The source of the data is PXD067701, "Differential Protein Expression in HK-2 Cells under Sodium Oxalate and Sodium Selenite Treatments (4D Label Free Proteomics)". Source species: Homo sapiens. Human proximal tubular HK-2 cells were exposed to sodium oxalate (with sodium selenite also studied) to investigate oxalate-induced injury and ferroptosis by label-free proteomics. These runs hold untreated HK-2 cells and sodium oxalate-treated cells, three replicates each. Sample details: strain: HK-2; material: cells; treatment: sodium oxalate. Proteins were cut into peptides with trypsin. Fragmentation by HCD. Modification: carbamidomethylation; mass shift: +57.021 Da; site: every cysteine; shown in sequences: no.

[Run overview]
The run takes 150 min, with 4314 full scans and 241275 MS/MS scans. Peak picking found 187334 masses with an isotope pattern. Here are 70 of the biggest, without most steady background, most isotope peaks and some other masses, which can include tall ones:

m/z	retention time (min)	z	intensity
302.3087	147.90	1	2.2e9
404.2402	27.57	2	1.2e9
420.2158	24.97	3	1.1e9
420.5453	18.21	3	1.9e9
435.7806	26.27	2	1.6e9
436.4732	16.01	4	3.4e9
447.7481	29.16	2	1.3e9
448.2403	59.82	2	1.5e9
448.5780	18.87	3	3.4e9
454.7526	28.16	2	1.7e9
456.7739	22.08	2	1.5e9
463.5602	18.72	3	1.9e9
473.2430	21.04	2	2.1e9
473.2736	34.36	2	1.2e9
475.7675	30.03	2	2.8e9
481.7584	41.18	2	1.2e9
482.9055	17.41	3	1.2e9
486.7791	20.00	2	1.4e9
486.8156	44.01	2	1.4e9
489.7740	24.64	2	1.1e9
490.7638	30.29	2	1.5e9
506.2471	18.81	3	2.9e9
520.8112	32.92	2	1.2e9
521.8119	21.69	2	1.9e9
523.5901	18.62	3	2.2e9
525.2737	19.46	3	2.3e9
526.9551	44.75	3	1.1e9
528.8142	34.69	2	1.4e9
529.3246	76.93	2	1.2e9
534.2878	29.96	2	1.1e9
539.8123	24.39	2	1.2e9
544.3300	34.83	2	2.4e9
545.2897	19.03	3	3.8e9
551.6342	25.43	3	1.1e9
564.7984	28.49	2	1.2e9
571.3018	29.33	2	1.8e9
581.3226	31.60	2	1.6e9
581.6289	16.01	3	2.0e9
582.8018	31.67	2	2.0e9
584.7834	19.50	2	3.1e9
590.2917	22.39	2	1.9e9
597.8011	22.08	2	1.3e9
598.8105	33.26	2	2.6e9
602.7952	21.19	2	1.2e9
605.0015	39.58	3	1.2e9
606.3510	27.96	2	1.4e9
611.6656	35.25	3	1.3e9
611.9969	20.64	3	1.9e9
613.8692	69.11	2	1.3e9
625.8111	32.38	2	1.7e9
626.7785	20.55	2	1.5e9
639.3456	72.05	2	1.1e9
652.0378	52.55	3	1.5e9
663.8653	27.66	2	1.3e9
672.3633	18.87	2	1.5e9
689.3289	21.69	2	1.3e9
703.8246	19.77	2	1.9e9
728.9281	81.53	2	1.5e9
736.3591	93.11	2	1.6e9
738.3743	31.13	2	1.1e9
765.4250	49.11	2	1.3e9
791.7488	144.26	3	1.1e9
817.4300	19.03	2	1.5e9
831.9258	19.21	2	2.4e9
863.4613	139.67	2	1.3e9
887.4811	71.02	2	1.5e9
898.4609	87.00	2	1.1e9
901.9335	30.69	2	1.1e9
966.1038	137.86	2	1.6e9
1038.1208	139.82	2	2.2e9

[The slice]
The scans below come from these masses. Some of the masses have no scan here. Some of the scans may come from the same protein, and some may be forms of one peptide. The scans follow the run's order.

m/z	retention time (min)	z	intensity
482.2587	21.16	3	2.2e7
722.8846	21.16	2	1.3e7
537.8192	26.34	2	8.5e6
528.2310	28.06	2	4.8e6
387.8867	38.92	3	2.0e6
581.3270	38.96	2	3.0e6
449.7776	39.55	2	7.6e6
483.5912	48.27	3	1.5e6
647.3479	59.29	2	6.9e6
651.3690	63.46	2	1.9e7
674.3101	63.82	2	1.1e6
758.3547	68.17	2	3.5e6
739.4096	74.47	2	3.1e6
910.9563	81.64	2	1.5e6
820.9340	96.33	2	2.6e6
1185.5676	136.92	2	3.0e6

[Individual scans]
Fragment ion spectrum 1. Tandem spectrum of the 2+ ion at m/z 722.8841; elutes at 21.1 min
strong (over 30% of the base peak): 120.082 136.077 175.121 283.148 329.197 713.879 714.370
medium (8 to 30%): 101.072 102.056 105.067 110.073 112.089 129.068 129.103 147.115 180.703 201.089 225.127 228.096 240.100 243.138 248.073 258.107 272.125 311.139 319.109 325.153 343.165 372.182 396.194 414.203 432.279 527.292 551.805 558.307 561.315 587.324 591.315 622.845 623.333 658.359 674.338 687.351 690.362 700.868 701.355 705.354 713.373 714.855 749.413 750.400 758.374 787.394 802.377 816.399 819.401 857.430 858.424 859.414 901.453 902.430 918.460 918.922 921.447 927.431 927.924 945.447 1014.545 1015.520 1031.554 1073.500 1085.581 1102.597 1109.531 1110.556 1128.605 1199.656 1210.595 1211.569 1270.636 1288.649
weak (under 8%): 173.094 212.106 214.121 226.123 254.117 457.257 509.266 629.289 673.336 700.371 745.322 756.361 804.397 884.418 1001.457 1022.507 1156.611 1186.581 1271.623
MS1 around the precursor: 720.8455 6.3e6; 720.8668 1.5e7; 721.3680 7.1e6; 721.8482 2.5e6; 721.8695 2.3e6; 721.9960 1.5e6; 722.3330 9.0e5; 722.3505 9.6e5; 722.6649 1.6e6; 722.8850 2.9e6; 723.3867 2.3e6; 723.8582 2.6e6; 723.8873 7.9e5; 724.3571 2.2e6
Fragment matches:
  102.056 a1
  112.089 immonium R-NH3
  173.094 a2
  175.121 y1
  201.089 b2
  214.121 int. AAA
  254.117 b3-H2O
  272.125 b3
  325.153 b4-H2O
  343.165 b4
  396.194 b5-H2O
  414.203 b5
  432.279 y3
  509.266 b6-H2O
  527.292 b6
  551.805 y9(2+)
  561.315 y4
  587.324 y10(2+)
  622.845 y11(2+)
  658.359 y12(2+)
  673.336 y5-NH3
  690.362 y5
  713.879 precursor-H2O(2+)
  714.370 precursor-NH3(2+)
  802.377 y6-NH3
  819.401 y6
  901.453 y7-NH3
  918.460 y7
  1014.545 y8-NH3
  1031.554 y8
  1085.581 y9-NH3
  1102.597 y9
  1156.611 y10-NH3
  1270.636 b12
Possible identities:
- EAAAALVEEETRR (confidence 99%)

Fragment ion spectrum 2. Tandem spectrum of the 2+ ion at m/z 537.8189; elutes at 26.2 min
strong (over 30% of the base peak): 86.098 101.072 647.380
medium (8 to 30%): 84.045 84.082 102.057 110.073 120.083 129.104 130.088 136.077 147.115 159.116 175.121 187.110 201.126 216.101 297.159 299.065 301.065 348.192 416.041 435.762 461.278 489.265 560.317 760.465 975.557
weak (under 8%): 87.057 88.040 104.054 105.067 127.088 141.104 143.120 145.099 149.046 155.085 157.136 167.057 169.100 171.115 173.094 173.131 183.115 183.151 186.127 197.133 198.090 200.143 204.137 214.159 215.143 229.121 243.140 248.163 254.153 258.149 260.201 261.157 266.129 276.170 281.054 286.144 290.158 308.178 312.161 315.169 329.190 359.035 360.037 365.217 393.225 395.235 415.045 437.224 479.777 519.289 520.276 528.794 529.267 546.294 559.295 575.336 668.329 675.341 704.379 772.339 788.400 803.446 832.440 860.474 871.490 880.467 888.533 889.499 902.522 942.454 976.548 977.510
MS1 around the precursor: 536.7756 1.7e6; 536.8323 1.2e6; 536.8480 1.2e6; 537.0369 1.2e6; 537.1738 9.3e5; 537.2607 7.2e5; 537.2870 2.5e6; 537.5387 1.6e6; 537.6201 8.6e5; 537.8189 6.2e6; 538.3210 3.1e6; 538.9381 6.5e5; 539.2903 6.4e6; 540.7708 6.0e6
Fragment matches:
  84.045 immonium Q-NH3
  84.082 immonium K-NH3
  86.098 immonium L/I
  101.072 immonium Q
  129.104 y1-H2O
  130.088 y1-NH3
  147.115 y1
  159.116 a2
  169.100 b2-H2O
  186.127 y2-H2O
  187.110 b2
  204.137 y2
  258.149 int. LSG
  261.157 y3
  297.159 b3-H2O
  315.169 b3
  348.192 y4
  435.762 y9-H2O(2+)
  461.278 y5
  647.380 y7
  760.465 y8
  871.490 b9
  888.533 y9
  975.557 y10
Possible identities:
- VSQISVLSGGK (confidence 99%)

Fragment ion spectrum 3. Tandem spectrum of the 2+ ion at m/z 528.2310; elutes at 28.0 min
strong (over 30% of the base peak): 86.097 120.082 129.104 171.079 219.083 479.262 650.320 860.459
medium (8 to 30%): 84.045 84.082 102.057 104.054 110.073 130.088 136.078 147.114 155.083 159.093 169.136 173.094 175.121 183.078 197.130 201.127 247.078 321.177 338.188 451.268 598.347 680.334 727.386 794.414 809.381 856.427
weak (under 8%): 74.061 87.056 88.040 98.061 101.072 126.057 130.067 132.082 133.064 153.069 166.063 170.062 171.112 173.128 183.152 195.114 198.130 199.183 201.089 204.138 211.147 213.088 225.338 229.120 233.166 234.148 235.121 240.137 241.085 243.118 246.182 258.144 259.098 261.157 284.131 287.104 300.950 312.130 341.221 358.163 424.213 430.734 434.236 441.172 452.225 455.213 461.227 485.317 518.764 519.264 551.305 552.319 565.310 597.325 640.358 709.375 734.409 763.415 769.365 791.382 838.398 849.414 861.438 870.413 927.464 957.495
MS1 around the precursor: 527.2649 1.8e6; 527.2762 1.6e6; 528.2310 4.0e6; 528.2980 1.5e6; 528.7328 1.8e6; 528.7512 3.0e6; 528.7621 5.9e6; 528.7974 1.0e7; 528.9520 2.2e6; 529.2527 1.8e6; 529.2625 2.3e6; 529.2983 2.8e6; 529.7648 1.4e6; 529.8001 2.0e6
Fragment matches:
  84.045 immonium E-H2O
  84.082 immonium K-NH3
  86.097 immonium L/I
  88.040 a1
  102.057 immonium E
  104.054 immonium M
  129.104 y1-H2O
  130.088 y1-NH3
  147.114 y1
  219.083 a2
  234.148 y2
  247.078 b2
  321.177 y3
  358.163 int. EDL
  452.225 y4
  565.310 y5
  680.334 y6
  791.382 y7-H2O
  809.381 y7
Possible identities:
- DMEDLMSSK (confidence 98%)

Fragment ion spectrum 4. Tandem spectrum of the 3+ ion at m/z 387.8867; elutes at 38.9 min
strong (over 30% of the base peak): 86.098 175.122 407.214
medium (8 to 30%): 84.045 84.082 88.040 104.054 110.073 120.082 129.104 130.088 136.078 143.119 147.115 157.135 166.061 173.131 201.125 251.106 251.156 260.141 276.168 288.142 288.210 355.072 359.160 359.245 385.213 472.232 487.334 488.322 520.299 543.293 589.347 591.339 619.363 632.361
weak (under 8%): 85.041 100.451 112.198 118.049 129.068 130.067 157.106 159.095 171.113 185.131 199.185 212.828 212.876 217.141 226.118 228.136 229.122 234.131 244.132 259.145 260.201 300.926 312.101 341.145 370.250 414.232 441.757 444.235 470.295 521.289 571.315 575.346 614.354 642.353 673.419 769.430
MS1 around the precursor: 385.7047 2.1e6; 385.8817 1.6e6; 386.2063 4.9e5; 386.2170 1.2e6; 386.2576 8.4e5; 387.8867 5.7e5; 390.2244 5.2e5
Fragment matches:
  84.082 immonium K-NH3
  86.098 immonium L/I
  88.040 a1
  104.054 immonium M
  175.122 y1
  226.118 b2-H2O
  244.132 b2
  259.145 y2-NH3
  276.168 y2
  341.145 b3-H2O
  359.160 b3
  407.214 y3
  472.232 b4
  520.299 y4
  571.315 b5
  591.339 y5
  614.354 a6
  642.353 b6
Possible identities:
- DKDIVALMTR (confidence 99%)

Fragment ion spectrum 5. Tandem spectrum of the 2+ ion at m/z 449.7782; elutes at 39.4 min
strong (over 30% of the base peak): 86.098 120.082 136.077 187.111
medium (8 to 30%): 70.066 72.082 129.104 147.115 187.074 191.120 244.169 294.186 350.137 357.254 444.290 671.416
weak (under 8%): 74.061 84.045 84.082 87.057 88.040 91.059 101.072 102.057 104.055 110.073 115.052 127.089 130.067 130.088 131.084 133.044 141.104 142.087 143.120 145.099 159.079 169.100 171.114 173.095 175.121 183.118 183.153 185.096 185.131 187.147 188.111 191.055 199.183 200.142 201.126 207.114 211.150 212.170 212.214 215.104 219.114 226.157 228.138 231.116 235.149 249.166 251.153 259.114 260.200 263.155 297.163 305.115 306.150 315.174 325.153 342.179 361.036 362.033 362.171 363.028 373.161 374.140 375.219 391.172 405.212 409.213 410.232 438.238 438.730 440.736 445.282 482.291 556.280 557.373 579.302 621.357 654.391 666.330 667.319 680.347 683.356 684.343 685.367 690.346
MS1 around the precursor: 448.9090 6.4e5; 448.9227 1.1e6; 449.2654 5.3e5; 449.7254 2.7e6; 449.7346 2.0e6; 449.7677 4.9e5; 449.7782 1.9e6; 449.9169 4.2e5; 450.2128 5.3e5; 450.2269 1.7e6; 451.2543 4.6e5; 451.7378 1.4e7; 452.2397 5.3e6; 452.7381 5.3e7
Fragment matches:
  70.066 immonium P
  84.082 immonium K-NH3
  86.098 immonium L/I
  87.057 a2
  115.052 b2
  129.104 y1-H2O
  130.088 y1-NH3
  147.115 y1
  200.142 a3
  228.138 b3
  260.200 y2
  325.153 b4-NH3
  342.179 b4
  357.254 y3
  438.238 b5-NH3
  444.290 y4
  557.373 y5
  654.391 y6-NH3
  671.416 y6
Possible identities:
- GGLNLSPLK (confidence 95%)

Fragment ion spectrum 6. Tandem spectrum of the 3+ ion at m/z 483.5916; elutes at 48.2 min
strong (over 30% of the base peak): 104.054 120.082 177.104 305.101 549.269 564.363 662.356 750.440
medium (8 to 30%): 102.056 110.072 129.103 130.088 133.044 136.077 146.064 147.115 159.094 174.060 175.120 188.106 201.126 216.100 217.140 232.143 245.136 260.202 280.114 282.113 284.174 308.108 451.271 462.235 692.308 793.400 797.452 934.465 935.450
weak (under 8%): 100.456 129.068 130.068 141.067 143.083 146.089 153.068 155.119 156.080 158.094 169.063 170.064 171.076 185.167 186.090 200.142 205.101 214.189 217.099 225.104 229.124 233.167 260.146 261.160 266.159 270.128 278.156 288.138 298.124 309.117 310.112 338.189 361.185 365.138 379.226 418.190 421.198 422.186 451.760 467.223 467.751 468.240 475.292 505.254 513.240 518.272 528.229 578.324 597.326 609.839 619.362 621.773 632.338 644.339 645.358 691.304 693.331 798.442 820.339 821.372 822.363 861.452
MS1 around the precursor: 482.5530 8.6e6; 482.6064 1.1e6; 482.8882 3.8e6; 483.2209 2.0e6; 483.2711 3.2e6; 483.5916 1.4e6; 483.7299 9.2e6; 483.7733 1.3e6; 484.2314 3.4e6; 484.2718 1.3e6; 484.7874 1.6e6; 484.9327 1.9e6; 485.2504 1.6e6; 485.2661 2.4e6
Fragment matches:
  110.072 immonium H
  129.103 y1-H2O
  130.088 y1-NH3
  136.077 immonium Y
  147.115 y1
  158.094 a2
  169.063 b2-NH3
  186.090 b2
  260.202 y2
  467.751 y8(2+)
  518.272 y9(2+)
  597.326 y5
  632.338 y11(2+)
  797.452 y7
Possible identities:
- ANDLTHSLSSYLK (confidence 90%)

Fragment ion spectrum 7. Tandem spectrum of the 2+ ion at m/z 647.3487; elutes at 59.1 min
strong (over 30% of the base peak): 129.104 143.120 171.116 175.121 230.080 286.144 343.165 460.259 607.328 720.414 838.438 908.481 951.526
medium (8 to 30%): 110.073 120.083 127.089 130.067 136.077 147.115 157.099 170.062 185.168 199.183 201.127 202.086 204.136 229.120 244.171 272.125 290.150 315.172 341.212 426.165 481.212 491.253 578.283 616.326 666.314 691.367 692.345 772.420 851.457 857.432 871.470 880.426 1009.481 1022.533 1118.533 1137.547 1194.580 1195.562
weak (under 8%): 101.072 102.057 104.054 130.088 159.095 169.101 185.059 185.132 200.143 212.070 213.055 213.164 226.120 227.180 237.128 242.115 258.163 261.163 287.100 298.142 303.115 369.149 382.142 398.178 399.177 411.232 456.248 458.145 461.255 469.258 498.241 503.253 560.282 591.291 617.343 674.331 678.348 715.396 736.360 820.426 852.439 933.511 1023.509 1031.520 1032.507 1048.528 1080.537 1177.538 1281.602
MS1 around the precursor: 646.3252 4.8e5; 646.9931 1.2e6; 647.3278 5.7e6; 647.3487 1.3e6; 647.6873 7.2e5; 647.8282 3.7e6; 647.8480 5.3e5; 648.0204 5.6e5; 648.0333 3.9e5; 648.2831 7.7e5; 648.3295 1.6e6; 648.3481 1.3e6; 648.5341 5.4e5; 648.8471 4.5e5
Fragment matches:
  101.072 immonium Q
  120.083 immonium F
  129.104 y1-H2O
  130.088 y1-NH3
  147.115 y1
  202.086 a2
  212.070 b2-H2O
  213.055 b2-NH3
  230.080 b2
  315.172 a3
  343.165 b3
  456.248 b4
  491.253 y4
  560.282 y5-H2O
  578.283 y5
  674.331 y6-NH3
  691.367 y6
  820.426 y7-H2O
  838.438 y7
  933.511 y8-H2O
  951.526 y8
Possible identities:
- DNIIFLSDQTK (confidence 99%)

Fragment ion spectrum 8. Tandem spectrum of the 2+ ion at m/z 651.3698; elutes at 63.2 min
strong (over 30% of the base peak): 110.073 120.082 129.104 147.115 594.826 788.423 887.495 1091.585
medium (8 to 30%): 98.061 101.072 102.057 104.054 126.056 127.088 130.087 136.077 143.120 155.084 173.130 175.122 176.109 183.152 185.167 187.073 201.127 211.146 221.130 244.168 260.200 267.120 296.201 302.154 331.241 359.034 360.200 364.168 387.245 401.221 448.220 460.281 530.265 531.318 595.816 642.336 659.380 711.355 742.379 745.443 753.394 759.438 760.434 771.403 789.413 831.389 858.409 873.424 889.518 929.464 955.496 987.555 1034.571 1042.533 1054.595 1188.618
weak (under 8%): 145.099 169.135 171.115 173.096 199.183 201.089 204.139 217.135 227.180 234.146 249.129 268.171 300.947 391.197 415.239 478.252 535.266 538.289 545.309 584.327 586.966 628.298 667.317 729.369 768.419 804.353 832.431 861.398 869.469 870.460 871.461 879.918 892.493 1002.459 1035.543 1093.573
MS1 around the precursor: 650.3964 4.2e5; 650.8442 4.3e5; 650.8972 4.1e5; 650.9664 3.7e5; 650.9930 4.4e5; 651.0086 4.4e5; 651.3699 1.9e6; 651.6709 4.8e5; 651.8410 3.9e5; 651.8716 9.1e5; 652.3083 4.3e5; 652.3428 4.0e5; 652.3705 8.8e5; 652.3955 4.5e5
Fragment matches:
  101.072 immonium Q
  102.057 immonium E
  120.082 immonium F
  129.104 y1-H2O
  130.087 y1-NH3
  147.115 y1
  183.152 a2
  211.146 b2
  260.200 y2
  268.171 b3
  302.154 int. PGF
  331.241 y3
  387.245 a4
  401.221 int. PGFV
  415.239 b4
  460.281 y4
  530.265 int. PGFVE
  531.318 y5
  594.826 y11(2+)
  659.380 y6
  753.394 b7-H2O
  771.403 b7
  788.423 y7
  870.460 y8-NH3
  887.495 y8
  1034.571 y9
  1042.533 b10
  1091.585 y10
Possible identities:
- LPGFVEQAEALK (confidence 99%)

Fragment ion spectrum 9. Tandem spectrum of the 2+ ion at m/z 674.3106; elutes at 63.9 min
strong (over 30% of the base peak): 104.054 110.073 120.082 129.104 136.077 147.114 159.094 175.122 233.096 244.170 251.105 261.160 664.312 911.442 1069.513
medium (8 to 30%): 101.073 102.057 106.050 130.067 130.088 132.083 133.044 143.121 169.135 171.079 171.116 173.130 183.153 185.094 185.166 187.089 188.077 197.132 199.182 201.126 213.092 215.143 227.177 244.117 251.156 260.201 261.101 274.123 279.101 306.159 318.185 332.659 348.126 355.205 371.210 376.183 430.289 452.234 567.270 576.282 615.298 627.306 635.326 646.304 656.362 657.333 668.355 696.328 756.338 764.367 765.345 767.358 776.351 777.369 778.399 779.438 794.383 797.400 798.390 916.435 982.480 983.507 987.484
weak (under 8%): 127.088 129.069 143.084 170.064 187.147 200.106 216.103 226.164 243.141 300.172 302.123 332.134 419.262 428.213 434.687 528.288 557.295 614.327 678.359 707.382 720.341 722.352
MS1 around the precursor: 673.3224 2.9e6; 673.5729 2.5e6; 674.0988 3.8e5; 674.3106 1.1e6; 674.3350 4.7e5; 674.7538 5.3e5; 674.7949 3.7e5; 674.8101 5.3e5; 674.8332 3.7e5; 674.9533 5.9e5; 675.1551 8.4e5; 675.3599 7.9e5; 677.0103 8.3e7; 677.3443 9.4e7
Fragment matches:
  102.057 immonium E
  104.054 immonium M
  120.082 immonium F
  136.077 immonium Y
  175.122 y1
  251.105 a2
  279.101 b2
  348.126 b3-H2O
  635.326 y5
  764.367 y6
  911.442 y7
  982.480 y8
  1069.513 y9
Possible identities:
- DYSAFETDIMR (confidence 95%)

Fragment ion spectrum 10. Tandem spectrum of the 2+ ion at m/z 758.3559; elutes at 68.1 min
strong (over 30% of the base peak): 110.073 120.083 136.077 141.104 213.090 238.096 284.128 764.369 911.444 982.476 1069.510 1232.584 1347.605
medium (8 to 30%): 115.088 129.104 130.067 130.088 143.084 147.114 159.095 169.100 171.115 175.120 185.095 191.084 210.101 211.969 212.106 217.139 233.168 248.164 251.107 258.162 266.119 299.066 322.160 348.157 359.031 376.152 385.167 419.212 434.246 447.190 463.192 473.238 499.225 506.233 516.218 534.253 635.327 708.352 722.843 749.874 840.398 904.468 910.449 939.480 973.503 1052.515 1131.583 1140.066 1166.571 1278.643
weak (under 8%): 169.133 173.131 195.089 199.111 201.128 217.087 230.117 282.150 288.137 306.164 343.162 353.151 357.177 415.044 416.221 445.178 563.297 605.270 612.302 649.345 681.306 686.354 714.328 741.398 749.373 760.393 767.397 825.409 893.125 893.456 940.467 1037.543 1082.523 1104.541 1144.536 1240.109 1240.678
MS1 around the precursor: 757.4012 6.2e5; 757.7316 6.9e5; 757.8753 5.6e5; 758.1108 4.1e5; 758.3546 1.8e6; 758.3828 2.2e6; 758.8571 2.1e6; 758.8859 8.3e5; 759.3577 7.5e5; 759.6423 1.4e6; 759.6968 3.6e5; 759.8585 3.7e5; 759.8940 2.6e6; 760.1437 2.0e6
Compared with scan 9, the neutral mass is about 168.09 Da heavier. The peaks in common include scan 9's y1, y5, y6, y7, y8 and y9. Moved by the same mass: that scan's b2 to 447.190 (b4 here).
Fragment matches:
  120.083 immonium F
  136.077 immonium Y
  141.104 a2
  169.100 b2
  175.120 y1
  185.095 int. PD-CO
  213.090 int. PD
  251.107 int. YS
  266.119 b3-H2O
  284.128 b3
  306.164 y2
  348.157 int. AFE
  447.190 b4
  516.218 b5-H2O
  605.270 b6
  635.327 y5
  714.328 y12-NH3(2+)
  722.843 y12(2+)
  764.369 y6
  911.444 y7
  982.476 y8
  1069.510 y9
  1232.584 y10
  1347.605 y11
Possible identities:
- APDYSAFETDIMR (confidence 99%)

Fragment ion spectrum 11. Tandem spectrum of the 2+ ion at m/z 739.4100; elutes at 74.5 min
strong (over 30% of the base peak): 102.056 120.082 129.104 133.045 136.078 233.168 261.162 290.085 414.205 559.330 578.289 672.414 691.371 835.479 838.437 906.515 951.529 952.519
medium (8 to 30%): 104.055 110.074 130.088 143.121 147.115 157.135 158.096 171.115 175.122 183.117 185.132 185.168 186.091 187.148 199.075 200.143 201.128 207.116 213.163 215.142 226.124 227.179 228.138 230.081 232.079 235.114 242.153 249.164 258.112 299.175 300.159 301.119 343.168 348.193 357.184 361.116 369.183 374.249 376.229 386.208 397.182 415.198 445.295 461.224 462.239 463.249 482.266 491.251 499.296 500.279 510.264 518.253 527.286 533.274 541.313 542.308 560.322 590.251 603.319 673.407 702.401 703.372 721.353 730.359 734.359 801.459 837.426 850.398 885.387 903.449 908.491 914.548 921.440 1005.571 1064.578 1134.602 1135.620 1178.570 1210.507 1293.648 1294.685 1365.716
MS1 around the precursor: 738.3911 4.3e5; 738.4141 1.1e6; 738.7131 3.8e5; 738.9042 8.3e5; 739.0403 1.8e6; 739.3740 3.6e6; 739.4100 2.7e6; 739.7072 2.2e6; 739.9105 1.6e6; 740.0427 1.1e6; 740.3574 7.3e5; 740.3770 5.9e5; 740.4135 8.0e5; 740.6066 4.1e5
Against scan 7, the neutral mass is about 184.12 Da heavier. Shared peaks include that scan's y1, y4, y5, y6, y7 and y8. Moved by the same mass: that scan's b2 to 414.205 (b4 here), b3 to 527.286 (b5 here).
Fragment matches:
  120.082 immonium F
  129.104 y1-H2O
  130.088 y1-NH3
  147.115 y1
  157.135 a2
  185.132 b2
  300.159 b3
  301.119 int. ADN
  343.168 int. DNI
  374.249 int. IIF
  376.229 y3
  386.208 a4
  397.182 b4-NH3
  414.205 b4
  491.251 y4
  499.296 a5
  510.264 b5-NH3
  527.286 b5
  578.289 y5
  691.371 y6
  838.437 y7
  951.529 y8
Possible identities:
- IADNIIFLSDQTK (confidence 99%)

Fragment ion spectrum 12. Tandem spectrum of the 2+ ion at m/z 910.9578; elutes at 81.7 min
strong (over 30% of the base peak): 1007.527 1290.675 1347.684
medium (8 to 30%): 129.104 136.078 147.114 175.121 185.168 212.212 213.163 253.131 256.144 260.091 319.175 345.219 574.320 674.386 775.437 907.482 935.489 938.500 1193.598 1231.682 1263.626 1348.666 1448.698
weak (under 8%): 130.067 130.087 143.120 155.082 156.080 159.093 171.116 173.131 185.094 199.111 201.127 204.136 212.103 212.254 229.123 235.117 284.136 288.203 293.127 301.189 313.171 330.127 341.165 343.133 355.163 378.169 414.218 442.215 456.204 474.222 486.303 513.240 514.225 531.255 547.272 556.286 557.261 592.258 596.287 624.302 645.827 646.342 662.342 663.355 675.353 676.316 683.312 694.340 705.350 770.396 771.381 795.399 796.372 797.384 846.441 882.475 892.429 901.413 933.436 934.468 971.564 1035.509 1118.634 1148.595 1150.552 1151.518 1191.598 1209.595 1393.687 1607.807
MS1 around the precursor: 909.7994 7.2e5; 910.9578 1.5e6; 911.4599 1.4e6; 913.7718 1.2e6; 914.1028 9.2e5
Fragment matches: -
Possible identities: no confident match

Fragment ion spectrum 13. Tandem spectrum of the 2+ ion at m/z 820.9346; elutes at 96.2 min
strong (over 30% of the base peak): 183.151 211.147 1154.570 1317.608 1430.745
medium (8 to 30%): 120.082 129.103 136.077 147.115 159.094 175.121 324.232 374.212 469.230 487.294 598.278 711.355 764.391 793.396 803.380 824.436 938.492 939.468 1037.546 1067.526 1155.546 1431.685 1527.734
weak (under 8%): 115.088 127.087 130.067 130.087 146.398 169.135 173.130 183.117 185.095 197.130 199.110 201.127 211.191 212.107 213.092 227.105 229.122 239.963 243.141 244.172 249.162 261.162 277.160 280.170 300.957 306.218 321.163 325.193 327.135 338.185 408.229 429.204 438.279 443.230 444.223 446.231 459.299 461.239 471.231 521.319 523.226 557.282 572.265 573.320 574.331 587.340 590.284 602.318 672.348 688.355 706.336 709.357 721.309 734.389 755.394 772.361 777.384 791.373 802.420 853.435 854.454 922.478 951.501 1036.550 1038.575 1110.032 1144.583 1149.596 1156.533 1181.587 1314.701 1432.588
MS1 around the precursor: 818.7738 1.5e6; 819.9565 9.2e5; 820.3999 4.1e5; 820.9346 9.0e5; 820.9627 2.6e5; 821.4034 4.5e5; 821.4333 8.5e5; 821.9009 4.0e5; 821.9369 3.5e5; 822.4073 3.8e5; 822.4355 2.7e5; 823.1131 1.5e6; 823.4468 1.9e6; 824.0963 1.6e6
Fragment matches:
  136.077 immonium Y
  175.121 y1
  183.151 a2
  211.147 b2
  306.218 b3-H2O
  321.163 y2-NH3
  324.232 b3
  338.185 y2
  374.212 int. PIY
  459.299 a4
  461.239 y7-NH3(2+)
  469.230 y3
  487.294 b4
  574.331 b5
  590.284 int. PIYSE
  598.278 y4
  711.355 y5
  755.394 y12-H2O(2+)
  764.391 y12(2+)
  824.436 y6
  938.492 y7
  1067.526 y8
  1154.570 y9
  1317.608 y10
  1527.734 y12
Possible identities:
- LPIYSENIIEMYR (confidence 99%)

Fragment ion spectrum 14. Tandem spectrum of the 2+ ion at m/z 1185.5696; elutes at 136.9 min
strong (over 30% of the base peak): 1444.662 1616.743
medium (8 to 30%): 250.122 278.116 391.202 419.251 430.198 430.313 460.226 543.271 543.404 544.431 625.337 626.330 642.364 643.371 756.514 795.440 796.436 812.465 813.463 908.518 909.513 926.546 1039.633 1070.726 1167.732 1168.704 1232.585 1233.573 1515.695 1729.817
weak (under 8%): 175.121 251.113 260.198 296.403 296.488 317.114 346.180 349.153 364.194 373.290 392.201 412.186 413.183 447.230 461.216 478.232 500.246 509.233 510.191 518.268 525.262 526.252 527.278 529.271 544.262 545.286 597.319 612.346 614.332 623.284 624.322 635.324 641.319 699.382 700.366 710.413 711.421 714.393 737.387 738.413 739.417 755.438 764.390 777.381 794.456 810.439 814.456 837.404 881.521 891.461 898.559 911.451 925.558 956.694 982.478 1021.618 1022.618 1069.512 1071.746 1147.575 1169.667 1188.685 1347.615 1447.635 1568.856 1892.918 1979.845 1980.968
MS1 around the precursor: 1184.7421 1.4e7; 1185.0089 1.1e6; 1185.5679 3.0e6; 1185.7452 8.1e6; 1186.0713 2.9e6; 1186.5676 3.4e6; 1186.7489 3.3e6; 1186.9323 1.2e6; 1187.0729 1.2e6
Against scan 10, this peptide measures about 854.43 Da heavier. Shared peaks include scan 10's y1, y5, y7, y8, y9, y10 and y11.
Fragment matches:
  175.121 y1
  250.122 a2
  278.116 b2
  346.180 int. YLS-H2O
  364.194 int. YLS
  391.202 b3
  419.251 y3
  460.226 b4-H2O
  461.216 b4-NH3
  478.232 b4
  623.284 b5-H2O
  635.324 y5
  911.451 y7
  982.478 y8
  1069.512 y9
  1232.585 y10
  1347.615 y11
  1444.662 y12
  1515.695 y13
  1616.743 y14
  1729.817 y15
  1892.918 y16
Possible identities:
- NYLSYLTAPDYSAFETDIMR (confidence 99%)

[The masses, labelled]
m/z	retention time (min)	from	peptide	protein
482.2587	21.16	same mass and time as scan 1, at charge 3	EAAAALVEEETRR	BCAS2
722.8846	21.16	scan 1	EAAAALVEEETRR	BCAS2
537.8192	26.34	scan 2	VSQISVLSGGK	ARPC1B
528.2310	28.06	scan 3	DMEDLMSSK	MYH10
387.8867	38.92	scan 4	DKDIVALMTR	TOP2B
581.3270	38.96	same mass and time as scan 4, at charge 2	DKDIVALMTR	TOP2B
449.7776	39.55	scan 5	GGLNLSPLK	CMSS1
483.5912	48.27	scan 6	ANDLTHSLSSYLK	CMSS1
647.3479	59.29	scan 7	DNIIFLSDQTK	SSBP1
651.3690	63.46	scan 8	LPGFVEQAEALK	PRDX5
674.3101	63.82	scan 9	DYSAFETDIMR	BCAS2
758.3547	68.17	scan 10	APDYSAFETDIMR	BCAS2
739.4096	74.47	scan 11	IADNIIFLSDQTK	SSBP1
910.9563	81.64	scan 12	unassigned	-
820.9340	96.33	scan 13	LPIYSENIIEMYR	MYH10
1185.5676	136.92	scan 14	NYLSYLTAPDYSAFETDIMR	BCAS2

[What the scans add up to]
- Scans 1, 9, 10 and 14: 4 peptides of Pre-mRNA-splicing factor SPF27 (BCAS2, O75934). These scans cover residues 30-42 and 48-67 of its 225 residues.
- Scans 3 and 13: 2 peptides of Myosin-10 (MYH10, P35580). These scans cover residues 131-143 and 1512-1520 of its 1976 residues.
- Scans 5 and 6: 2 peptides of Protein CMSS1 (CMSS1, Q9BQ75). These scans cover residues 125-137 and 223-231 of its 279 residues.
- Scans 7 and 11: 2 peptides of Single-stranded DNA-binding protein, mitochondrial (SSBP1, Q04837). These scans cover residues 133-145 of its 148 residues.